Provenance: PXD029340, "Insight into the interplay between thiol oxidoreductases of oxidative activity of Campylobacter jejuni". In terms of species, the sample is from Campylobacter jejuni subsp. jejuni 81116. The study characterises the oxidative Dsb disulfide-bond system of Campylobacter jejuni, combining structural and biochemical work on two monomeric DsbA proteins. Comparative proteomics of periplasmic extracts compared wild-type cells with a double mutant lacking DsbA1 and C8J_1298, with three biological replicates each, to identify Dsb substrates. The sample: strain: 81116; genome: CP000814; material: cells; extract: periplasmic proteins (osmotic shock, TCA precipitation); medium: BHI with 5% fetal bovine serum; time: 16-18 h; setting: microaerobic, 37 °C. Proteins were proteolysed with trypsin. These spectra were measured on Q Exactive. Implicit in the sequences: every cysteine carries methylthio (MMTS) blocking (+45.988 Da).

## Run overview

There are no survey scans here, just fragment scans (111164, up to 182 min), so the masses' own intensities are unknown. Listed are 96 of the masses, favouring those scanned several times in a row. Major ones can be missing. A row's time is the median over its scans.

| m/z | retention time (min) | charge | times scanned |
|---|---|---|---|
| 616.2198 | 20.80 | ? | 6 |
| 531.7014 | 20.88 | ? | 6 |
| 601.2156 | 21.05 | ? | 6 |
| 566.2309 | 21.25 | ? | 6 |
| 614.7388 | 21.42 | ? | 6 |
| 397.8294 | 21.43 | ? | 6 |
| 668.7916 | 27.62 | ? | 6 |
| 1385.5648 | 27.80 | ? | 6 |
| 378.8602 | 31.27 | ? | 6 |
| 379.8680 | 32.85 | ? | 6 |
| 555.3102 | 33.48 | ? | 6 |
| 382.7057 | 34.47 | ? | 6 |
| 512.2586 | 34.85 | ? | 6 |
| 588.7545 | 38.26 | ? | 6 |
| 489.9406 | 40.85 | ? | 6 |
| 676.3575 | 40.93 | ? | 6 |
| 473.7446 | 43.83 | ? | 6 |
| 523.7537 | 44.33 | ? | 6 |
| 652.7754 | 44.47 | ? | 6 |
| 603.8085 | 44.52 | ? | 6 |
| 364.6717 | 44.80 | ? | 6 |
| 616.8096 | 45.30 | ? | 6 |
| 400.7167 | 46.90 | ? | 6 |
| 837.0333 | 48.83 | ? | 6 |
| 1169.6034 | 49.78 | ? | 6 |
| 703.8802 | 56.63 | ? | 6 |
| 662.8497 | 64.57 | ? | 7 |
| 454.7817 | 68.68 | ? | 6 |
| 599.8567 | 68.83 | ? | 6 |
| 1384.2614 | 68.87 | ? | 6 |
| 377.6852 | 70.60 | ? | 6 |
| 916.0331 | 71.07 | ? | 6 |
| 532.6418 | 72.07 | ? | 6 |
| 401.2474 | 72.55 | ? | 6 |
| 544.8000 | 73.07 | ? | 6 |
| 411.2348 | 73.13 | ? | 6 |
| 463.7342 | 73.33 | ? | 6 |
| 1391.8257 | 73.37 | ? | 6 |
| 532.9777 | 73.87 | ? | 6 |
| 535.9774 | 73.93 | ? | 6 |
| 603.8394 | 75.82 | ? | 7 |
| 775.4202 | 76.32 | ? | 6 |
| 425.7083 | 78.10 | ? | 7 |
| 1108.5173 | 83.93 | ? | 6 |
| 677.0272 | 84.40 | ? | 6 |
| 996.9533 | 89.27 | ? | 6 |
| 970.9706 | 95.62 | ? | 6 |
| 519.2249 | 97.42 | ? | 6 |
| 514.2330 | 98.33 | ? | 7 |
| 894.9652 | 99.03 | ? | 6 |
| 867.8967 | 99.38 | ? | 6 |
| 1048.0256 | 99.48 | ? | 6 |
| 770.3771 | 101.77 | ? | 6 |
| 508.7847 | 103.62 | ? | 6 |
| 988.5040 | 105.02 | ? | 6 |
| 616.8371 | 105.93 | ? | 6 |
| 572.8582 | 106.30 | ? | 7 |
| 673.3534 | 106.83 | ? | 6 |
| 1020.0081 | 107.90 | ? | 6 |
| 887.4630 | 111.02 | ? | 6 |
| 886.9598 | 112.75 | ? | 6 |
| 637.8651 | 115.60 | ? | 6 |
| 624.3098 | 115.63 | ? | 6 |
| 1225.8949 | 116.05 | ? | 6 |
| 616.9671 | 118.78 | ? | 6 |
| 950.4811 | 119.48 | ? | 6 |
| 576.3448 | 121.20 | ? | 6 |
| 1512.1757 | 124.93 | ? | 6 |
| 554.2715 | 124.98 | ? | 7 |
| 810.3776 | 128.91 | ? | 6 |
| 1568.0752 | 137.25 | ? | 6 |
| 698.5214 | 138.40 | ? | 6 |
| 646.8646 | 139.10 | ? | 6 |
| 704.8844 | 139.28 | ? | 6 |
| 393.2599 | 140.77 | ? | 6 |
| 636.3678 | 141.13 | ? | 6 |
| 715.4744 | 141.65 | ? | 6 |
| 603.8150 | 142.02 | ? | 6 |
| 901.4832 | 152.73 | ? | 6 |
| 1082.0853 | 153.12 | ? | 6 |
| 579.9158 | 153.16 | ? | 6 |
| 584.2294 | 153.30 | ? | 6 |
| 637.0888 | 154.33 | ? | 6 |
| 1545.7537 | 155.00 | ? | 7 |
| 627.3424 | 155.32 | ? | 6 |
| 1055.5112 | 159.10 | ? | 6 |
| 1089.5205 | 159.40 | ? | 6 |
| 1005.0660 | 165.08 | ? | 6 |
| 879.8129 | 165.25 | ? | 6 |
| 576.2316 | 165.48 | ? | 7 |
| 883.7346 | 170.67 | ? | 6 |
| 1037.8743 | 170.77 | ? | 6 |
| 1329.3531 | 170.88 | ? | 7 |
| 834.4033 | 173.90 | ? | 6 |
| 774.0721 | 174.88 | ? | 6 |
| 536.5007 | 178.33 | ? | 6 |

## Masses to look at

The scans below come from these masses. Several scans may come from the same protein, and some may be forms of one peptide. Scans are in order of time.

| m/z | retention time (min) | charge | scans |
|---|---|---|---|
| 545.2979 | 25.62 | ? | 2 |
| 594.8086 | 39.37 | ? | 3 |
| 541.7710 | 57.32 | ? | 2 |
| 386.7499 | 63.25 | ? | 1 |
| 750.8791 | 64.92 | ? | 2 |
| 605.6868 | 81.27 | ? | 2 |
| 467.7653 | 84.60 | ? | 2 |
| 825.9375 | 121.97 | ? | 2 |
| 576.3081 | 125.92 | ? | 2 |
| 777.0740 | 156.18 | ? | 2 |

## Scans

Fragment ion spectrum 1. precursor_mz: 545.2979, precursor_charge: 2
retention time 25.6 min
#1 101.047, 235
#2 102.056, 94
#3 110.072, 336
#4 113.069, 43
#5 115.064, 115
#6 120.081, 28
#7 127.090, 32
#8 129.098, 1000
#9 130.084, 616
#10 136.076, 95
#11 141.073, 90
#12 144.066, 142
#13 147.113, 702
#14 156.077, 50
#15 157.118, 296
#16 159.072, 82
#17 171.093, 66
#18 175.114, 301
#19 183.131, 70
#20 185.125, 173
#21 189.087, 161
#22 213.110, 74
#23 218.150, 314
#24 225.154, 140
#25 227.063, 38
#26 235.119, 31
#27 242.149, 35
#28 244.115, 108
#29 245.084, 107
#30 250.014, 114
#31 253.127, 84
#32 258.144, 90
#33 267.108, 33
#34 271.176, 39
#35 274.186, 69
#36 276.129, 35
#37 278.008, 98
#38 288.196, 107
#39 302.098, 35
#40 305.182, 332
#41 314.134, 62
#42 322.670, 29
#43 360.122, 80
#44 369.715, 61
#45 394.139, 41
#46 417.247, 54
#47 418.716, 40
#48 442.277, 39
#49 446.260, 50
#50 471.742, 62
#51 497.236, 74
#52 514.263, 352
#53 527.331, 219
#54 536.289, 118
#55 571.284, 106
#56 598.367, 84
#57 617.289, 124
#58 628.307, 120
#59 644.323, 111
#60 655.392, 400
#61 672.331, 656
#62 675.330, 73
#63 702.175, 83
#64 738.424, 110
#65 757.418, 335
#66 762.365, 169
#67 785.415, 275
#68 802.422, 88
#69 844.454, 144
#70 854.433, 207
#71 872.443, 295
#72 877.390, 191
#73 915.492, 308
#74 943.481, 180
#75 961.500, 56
Peptide matches:
#1 RIEDGTISAK	secure
From: Aspartyl/glutamyl-tRNA(Asn/Gln) amidotransferase subunit B (gatB, A8FMQ3)
Fragment matches: imm. E 102.056 | y1-NH3+ 130.084 | y1+ 147.113 | y2+ 218.150 | internal EDG 302.098 | y3+ 305.182 | b4-NH3+ 497.236 | b4+ 514.263 | precursor-H2O++ 536.289 | b5+ 571.284 | b6+ 672.331 | a7+ 757.418 | b7+ 785.415 | a8+ 844.454 | b8-H2O+ 854.433 | b8+ 872.443 | a9+ 915.492 | b9+ 943.481

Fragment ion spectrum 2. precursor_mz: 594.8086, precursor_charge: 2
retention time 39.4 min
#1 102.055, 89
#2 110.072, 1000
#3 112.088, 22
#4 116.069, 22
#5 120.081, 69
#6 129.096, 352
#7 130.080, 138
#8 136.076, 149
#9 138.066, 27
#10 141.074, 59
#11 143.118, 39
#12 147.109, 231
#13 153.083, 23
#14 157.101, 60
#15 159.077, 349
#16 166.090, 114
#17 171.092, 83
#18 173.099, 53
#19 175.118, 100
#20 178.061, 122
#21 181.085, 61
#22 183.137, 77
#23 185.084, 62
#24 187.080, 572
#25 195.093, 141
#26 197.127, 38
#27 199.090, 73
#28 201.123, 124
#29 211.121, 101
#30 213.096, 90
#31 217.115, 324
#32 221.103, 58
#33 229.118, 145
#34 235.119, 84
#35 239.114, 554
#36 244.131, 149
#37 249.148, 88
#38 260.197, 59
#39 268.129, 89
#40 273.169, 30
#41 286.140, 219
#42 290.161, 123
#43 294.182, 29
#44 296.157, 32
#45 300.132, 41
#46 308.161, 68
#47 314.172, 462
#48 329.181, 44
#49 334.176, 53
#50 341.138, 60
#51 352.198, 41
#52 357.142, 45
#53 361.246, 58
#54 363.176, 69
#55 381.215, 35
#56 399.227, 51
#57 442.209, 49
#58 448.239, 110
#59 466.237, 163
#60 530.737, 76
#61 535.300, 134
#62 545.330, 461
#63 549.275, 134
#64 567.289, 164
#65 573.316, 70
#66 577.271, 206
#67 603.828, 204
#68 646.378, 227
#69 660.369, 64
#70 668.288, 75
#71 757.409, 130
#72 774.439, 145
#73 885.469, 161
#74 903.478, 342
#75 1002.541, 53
Peptide matches:
#1 DAVEQTPSTLK	secure
From: Large ribosomal subunit protein bL12 (rplL, A8FKR2)
Fragment matches: imm. E 102.055 | a2+ 159.077 | y2+ 260.197 | b3-H2O+ 268.129 | y5++ 273.169 | b3+ 286.140 | y3+ 361.246 | internal PSTL 399.227 | y5+ 545.330 | y6+ 646.378 | y7-NH3+ 757.409 | y7+ 774.439 | y8-H2O+ 885.469 | y8+ 903.478 | y9+ 1002.541

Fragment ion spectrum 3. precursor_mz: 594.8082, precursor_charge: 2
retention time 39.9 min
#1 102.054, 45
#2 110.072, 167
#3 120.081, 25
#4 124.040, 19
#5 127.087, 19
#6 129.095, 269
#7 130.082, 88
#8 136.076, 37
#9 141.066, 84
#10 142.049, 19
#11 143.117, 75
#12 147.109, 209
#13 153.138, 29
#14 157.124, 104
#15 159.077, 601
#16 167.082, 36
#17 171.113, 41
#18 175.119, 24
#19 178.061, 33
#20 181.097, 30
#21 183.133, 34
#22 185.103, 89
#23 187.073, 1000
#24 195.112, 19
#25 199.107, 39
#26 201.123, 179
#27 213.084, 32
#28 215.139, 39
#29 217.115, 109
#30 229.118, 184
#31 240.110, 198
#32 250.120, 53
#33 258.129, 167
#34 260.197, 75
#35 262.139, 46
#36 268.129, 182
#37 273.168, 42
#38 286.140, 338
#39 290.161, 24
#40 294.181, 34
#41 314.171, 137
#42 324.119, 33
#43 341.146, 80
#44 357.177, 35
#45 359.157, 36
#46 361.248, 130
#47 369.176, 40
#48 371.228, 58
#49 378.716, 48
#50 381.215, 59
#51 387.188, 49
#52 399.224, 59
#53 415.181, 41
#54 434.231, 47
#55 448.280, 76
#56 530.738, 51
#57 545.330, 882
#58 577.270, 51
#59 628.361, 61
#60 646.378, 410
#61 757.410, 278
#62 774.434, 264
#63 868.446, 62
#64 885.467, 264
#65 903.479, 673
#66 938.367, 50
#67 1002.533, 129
The same precursor as scan 2. Shared peaks include that scan's b3+, y2+, y3+, y5+, y5++, y6+, y7+ and y8+.
Peptide matches:
#1 DAVEQTPSTLK	secure
From: Large ribosomal subunit protein bL12 (rplL, A8FKR2)
Fragment matches: imm. E 102.054 | internal AV-CO 143.117 | a2+ 159.077 | internal AV 171.113 | internal TP-H2O 181.097 | b2+ 187.073 | internal TP 199.107 | internal VE-CO 201.123 | internal TL 215.139 | internal VE 229.118 | y2+ 260.197 | b3-H2O+ 268.129 | y5++ 273.168 | b3+ 286.140 | internal EQT-H2O 341.146 | internal VEQ 357.177 | internal EQT 359.157 | y3+ 361.248 | y7-H2O++ 378.716 | a4+ 387.188 | internal PSTL 399.224 | b4+ 415.181 | y4+ 448.280 | y5+ 545.330 | y6-H2O+ 628.361 | y6+ 646.378 | y7-NH3+ 757.410 | y7+ 774.434 | y8-H2O+ 885.467 | y8+ 903.479

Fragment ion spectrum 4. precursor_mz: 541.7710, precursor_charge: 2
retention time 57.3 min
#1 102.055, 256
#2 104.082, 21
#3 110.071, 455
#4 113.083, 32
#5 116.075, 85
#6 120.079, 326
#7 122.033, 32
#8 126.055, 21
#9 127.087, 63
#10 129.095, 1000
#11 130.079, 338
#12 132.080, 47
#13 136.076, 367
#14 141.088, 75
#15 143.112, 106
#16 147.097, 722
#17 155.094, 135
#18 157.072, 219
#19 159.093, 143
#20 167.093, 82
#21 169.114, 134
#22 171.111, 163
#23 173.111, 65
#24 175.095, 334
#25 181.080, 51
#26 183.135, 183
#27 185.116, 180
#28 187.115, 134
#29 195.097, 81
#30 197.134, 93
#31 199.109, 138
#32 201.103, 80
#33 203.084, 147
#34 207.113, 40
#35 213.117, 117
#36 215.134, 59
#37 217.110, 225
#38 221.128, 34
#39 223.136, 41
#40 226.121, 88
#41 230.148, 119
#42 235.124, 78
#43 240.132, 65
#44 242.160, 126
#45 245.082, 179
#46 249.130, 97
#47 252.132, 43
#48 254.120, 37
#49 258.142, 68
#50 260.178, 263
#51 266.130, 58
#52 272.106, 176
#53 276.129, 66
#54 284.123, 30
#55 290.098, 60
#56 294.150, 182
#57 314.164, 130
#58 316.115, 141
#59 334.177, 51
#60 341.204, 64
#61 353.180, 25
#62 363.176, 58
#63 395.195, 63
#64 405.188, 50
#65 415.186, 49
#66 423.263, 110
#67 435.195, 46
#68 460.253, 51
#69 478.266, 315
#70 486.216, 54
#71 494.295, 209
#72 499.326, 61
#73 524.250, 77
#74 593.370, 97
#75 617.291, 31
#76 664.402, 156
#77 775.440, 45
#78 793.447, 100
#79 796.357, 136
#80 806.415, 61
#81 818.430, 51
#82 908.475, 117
Peptide matches:
#1 SSDEAVAYLK	probable
From: Aspartyl/glutamyl-tRNA(Asn/Gln) amidotransferase subunit B (gatB, A8FMQ3)
Fragment matches: imm. E 102.055 | imm. Y 136.076 | b3+ 290.098 | y3+ 423.263 | y4+ 494.295 | y5+ 593.370 | y6+ 664.402 | y7-H2O+ 775.440 | y7+ 793.447 | y8+ 908.475

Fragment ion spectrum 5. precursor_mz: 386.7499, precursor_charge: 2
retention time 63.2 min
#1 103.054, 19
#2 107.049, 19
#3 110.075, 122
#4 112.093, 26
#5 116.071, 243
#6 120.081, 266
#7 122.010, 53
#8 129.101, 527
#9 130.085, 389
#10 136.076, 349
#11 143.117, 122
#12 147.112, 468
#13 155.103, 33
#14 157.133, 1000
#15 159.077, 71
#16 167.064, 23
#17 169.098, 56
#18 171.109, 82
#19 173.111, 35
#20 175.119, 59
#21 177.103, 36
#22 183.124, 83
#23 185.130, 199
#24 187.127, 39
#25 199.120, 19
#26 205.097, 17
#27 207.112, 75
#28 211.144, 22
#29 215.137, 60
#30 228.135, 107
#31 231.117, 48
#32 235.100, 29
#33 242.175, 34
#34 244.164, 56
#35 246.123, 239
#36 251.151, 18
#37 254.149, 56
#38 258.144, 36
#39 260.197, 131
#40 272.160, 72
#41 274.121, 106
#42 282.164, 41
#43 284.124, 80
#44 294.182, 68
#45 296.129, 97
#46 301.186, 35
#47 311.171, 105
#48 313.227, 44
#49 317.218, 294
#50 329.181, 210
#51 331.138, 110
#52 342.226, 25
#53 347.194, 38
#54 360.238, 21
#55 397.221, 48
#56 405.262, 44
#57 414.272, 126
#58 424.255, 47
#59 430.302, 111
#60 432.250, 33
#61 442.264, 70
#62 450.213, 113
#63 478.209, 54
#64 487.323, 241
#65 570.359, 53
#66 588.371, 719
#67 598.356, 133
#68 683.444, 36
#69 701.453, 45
Peptide matches:
#1 ALTGLGLK	secure
From: Large ribosomal subunit protein bL12 (rplL, A8FKR2)
Fragment matches: y1-H2O+ 129.101 | y1-NH3+ 130.085 | y1+ 147.112 | a2+ 157.133 | internal TG 159.077 | b2+ 185.130 | internal LT 215.137 | internal GLG 228.135 | y5++ 244.164 | internal LTG-H2O 254.149 | y2+ 260.197 | internal LTG 272.160 | y3+ 317.218 | internal TGLG 329.181 | y7-H2O++ 342.226 | y4+ 430.302 | y5+ 487.323 | y6-H2O+ 570.359 | y6+ 588.371 | y7-H2O+ 683.444 | y7+ 701.453

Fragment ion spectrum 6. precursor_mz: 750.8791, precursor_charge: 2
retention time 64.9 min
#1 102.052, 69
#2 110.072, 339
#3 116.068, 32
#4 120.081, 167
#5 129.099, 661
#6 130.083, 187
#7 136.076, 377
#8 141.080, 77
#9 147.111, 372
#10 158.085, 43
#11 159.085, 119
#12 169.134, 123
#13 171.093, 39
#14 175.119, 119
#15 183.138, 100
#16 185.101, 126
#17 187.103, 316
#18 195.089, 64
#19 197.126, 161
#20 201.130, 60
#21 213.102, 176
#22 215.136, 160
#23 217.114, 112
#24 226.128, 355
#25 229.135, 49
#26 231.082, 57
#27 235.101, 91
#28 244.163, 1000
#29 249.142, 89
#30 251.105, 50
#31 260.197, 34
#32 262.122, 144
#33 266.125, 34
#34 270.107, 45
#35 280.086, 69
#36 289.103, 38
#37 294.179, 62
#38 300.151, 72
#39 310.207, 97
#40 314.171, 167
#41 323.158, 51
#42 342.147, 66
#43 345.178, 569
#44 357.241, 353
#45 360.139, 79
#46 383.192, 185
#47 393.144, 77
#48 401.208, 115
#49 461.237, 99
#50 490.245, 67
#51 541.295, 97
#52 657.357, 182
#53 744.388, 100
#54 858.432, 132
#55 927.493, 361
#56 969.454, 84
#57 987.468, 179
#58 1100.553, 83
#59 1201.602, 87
Peptide matches:
#1 GELTIENSPVDAQK	secure
From: Aspartyl/glutamyl-tRNA(Asn/Gln) amidotransferase subunit B (gatB, A8FMQ3)
Fragment matches: y1+ 147.111 | b3+ 300.151 | b4-H2O+ 383.192 | b4+ 401.208 | y4+ 461.237 | y6+ 657.357 | y7+ 744.388 | y8+ 858.432 | y9-H2O+ 969.454 | y9+ 987.468 | y10+ 1100.553 | y11+ 1201.602

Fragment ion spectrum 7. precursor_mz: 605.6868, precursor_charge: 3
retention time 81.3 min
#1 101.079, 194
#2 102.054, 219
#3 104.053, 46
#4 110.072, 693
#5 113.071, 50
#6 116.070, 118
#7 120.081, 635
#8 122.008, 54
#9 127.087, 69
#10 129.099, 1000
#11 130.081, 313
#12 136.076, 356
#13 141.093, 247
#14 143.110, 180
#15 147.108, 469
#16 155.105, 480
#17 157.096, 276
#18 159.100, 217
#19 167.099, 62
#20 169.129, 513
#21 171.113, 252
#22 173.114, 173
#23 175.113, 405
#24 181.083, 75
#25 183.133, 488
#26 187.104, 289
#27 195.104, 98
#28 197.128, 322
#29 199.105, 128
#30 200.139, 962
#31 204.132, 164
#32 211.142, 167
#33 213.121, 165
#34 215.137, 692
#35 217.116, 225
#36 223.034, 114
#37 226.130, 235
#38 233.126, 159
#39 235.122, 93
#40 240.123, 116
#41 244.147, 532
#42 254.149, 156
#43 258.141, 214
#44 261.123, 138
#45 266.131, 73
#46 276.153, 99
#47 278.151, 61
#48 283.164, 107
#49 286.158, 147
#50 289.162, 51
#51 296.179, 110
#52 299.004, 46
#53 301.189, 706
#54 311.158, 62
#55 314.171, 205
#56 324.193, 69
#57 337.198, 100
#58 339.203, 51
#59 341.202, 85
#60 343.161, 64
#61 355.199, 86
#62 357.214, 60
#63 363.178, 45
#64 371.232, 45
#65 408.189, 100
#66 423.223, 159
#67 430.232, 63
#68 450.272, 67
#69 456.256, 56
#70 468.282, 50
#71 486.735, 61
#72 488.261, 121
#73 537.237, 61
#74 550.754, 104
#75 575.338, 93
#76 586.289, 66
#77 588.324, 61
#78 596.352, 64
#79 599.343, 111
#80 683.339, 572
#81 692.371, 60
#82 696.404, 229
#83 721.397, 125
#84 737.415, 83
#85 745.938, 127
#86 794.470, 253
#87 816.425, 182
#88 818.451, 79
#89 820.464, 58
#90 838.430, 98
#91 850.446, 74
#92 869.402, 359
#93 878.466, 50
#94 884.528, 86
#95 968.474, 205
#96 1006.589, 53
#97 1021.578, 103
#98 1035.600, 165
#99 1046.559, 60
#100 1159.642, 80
Peptide matches:
#1 NIPVGTIVHNVELKPGK	uncertain
From: Large ribosomal subunit protein uL2 (rplB, A8FP18), if the peptide is right
Fragment matches: imm. E 102.054 | imm. H 110.072 | a2+ 200.139 | y2+ 204.132 | y3+ 301.189 | y13++ 696.404 | y14-NH3++ 737.415 | y14++ 745.938 | b8+ 794.470 | y8+ 884.528 | y9+ 1021.578

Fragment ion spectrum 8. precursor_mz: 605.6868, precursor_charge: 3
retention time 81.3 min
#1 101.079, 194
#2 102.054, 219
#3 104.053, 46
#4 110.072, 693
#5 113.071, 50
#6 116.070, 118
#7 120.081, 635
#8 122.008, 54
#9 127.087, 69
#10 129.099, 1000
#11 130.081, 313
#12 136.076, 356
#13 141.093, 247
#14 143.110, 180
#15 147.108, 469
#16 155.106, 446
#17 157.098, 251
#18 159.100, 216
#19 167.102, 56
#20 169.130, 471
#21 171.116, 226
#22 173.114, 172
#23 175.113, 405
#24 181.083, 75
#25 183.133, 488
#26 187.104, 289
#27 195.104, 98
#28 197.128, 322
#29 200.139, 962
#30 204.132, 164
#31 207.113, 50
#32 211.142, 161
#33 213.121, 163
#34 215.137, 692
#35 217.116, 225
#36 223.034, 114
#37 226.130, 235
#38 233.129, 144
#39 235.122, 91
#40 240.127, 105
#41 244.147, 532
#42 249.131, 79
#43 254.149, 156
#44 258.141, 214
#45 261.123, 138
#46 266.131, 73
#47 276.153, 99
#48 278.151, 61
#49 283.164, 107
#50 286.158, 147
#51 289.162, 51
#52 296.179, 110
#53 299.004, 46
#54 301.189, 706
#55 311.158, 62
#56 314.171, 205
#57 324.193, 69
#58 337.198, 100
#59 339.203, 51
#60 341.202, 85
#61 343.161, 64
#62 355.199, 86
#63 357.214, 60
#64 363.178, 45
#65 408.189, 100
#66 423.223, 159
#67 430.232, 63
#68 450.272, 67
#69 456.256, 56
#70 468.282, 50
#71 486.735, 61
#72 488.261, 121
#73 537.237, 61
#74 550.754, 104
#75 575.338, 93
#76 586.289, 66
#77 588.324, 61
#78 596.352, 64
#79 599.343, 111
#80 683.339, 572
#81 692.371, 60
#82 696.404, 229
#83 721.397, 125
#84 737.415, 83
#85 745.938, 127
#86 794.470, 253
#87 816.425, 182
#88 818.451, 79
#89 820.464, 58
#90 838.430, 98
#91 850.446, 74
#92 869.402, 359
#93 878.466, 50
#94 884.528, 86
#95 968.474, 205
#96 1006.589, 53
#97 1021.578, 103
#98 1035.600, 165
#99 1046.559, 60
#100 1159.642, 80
Peptide matches:
#1 NIPVGTIVHNVELKPGK	uncertain
From: Large ribosomal subunit protein uL2 (rplB, A8FP18), if the peptide is right
Fragment matches: imm. E 102.054 | imm. H 110.072 | a2+ 200.139 | y2+ 204.132 | y3+ 301.189 | y13++ 696.404 | y14-NH3++ 737.415 | y14++ 745.938 | b8+ 794.470 | y8+ 884.528 | y9+ 1021.578

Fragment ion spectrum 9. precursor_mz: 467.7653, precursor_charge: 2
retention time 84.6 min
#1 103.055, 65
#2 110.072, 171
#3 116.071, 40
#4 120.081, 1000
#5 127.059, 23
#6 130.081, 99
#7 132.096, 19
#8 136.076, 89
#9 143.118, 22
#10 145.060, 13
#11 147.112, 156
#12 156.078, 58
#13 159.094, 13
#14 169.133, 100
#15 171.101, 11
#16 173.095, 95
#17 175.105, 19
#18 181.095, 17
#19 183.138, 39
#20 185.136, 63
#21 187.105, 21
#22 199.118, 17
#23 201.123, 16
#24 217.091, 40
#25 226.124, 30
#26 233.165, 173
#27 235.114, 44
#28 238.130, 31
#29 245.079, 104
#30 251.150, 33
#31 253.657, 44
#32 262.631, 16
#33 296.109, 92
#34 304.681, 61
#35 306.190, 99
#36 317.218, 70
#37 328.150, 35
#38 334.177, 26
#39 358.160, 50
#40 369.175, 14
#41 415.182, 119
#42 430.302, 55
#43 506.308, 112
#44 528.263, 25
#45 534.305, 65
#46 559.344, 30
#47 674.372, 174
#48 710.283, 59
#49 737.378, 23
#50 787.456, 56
Peptide matches:
#1 FIDELGIK	secure
From: Aspartyl/glutamyl-tRNA(Asn/Gln) amidotransferase subunit B (gatB, A8FMQ3)
Fragment matches: imm. F 120.081 | y1+ 147.112 | a2+ 233.165 | internal DE 245.079 | y3+ 317.218 | internal IDE 358.160 | internal DELG 415.182 | y4+ 430.302 | y5+ 559.344 | y6+ 674.372 | y7+ 787.456

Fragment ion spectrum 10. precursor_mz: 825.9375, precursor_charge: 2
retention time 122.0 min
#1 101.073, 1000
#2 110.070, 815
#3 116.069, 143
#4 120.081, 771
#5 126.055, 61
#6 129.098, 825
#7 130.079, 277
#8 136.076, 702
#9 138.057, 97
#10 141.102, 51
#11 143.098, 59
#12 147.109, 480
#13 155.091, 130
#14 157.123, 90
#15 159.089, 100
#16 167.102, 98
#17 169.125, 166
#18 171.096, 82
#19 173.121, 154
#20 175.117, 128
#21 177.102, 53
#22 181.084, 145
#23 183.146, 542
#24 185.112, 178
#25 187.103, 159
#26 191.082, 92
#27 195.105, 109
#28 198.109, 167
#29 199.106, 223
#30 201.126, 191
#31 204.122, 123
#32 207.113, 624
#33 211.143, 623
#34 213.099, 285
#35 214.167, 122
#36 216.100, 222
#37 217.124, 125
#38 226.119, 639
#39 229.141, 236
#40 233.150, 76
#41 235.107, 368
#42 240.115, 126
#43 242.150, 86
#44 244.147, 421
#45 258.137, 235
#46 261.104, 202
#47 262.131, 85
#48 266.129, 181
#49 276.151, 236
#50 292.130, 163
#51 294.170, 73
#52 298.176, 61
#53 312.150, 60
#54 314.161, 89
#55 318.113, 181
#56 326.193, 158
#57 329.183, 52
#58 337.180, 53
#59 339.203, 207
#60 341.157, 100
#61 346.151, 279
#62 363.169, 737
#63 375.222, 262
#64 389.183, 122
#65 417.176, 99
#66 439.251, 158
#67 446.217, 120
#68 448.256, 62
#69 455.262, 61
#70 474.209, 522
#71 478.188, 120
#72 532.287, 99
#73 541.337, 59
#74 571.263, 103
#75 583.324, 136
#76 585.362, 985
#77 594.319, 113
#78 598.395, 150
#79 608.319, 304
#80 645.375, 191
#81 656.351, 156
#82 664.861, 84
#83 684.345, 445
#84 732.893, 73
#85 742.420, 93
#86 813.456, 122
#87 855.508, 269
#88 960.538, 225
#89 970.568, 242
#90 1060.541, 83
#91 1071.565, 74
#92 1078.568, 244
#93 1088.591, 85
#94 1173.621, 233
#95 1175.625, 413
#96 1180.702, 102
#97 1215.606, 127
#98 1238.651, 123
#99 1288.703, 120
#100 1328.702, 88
Peptide matches:
#1 AYQISQFDIPIVEK	secure
From: Aspartyl/glutamyl-tRNA(Asn/Gln) amidotransferase subunit B (gatB, A8FMQ3)
Fragment matches: imm. F 120.081 | imm. Y 136.076 | a2+ 207.113 | b2+ 235.107 | y2+ 276.151 | b3+ 363.169 | y3+ 375.222 | internal DIPI 439.251 | internal SQFD 478.188 | y5+ 585.362 | y7+ 813.456 | y8+ 960.538 | y9-NH3+ 1071.565 | y9+ 1088.591 | y10+ 1175.625 | y11+ 1288.703

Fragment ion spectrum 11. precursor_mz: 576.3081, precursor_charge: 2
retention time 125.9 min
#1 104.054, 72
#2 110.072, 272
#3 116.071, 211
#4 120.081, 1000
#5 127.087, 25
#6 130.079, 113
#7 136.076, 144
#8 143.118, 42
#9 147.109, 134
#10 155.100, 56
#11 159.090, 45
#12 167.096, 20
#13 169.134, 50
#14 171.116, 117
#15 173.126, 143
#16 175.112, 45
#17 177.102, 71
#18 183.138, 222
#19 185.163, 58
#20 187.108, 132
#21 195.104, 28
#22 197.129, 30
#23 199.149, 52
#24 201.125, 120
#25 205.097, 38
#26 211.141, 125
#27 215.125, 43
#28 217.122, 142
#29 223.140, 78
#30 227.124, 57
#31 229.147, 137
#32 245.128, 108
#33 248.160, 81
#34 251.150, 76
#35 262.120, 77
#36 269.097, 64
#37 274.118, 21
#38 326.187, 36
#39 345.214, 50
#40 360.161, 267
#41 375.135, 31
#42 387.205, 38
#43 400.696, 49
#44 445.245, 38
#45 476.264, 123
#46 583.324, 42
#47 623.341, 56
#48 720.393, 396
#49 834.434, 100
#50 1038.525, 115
Peptide matches:
#1 LGFNPFDLTK	secure
From: Catalase (katA, Q59296)
Fragment matches: imm. F 120.081 | a2+ 143.118 | y2+ 248.160 | y4+ 476.264 | y5+ 623.341 | y6+ 720.393 | y7+ 834.434 | y9+ 1038.525

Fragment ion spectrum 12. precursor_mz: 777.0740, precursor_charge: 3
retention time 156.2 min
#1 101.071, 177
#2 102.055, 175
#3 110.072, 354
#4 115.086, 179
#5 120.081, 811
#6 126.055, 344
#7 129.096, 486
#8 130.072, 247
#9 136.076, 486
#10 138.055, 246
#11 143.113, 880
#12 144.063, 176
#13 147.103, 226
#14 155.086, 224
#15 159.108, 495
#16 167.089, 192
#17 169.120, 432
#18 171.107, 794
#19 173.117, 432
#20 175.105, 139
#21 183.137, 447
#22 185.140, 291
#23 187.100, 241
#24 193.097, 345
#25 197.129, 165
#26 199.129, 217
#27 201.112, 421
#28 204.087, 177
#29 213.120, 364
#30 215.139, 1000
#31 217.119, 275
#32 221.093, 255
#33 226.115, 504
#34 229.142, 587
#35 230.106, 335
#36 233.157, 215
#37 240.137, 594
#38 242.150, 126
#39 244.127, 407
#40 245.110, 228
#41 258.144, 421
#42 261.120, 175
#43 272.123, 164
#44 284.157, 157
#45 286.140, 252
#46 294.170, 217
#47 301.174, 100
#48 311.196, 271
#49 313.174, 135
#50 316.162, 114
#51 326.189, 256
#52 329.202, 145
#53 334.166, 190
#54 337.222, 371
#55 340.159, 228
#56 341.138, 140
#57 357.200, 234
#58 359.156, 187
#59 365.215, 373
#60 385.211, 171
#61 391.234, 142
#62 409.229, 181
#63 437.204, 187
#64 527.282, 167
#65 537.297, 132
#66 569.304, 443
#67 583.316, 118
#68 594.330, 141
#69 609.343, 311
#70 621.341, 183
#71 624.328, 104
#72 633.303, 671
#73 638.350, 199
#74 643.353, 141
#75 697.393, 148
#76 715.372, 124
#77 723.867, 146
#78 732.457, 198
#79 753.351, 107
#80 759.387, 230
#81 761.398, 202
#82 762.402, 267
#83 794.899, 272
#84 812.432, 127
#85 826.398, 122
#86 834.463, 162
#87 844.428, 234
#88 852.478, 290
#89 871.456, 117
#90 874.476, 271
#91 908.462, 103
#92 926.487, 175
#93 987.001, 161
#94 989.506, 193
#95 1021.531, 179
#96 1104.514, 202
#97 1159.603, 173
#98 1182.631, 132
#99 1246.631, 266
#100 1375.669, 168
Peptide matches:
#1 GLSVGDIVAAAESGLDIKPGNAM(ox)K	secure
From: Large ribosomal subunit protein uL2 (rplB, A8FP18)
Fragment matches: imm. E 102.055 | b3-H2O+ 240.137 | b3+ 258.144 | y6-CH4SO+ 569.304 | b7-H2O+ 624.328 | y6+ 633.303 | y7-CH4SO+ 697.393 | y14++ 723.867 | y15++ 759.387 | y7+ 761.398 | y16++ 794.899 | y17-CH4SO++ 812.432 | y17++ 844.428 | y8+ 874.476 | y20++ 987.001 | y9+ 989.506 | y11+ 1159.603 | y12+ 1246.631 | y13+ 1375.669

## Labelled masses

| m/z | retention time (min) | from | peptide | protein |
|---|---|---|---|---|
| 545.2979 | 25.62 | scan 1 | RIEDGTISAK | gatB |
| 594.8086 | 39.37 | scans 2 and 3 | DAVEQTPSTLK | rplL |
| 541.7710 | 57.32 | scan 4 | SSDEAVAYLK | gatB |
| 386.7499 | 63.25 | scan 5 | ALTGLGLK | rplL |
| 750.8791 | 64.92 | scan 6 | GELTIENSPVDAQK | gatB |
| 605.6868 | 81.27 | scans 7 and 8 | NIPVGTIVHNVELKPGK (uncertain) | rplB, if the peptide is right |
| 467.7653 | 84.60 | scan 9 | FIDELGIK | gatB |
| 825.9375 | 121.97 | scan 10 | AYQISQFDIPIVEK | gatB |
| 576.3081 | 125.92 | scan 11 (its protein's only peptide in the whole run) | LGFNPFDLTK | katA (rests on one peptide) |
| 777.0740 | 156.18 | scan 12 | GLSVGDIVAAAESGLDIKPGNAM(ox)K | rplB |

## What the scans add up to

- Scans 1, 4, 6, 9 and 10: 5 peptides of Aspartyl/glutamyl-tRNA(Asn/Gln) amidotransferase subunit B (gatB, A8FMQ3). These scans cover residues 88-101, 158-167, 302-309, 353-366 and 373-382 of its 472 residues.
- Scans 2, 3 and 5: 2 peptides of Large ribosomal subunit protein bL12 (rplL, A8FKR2). These scans cover residues 79-86 and 90-100 of its 125 residues.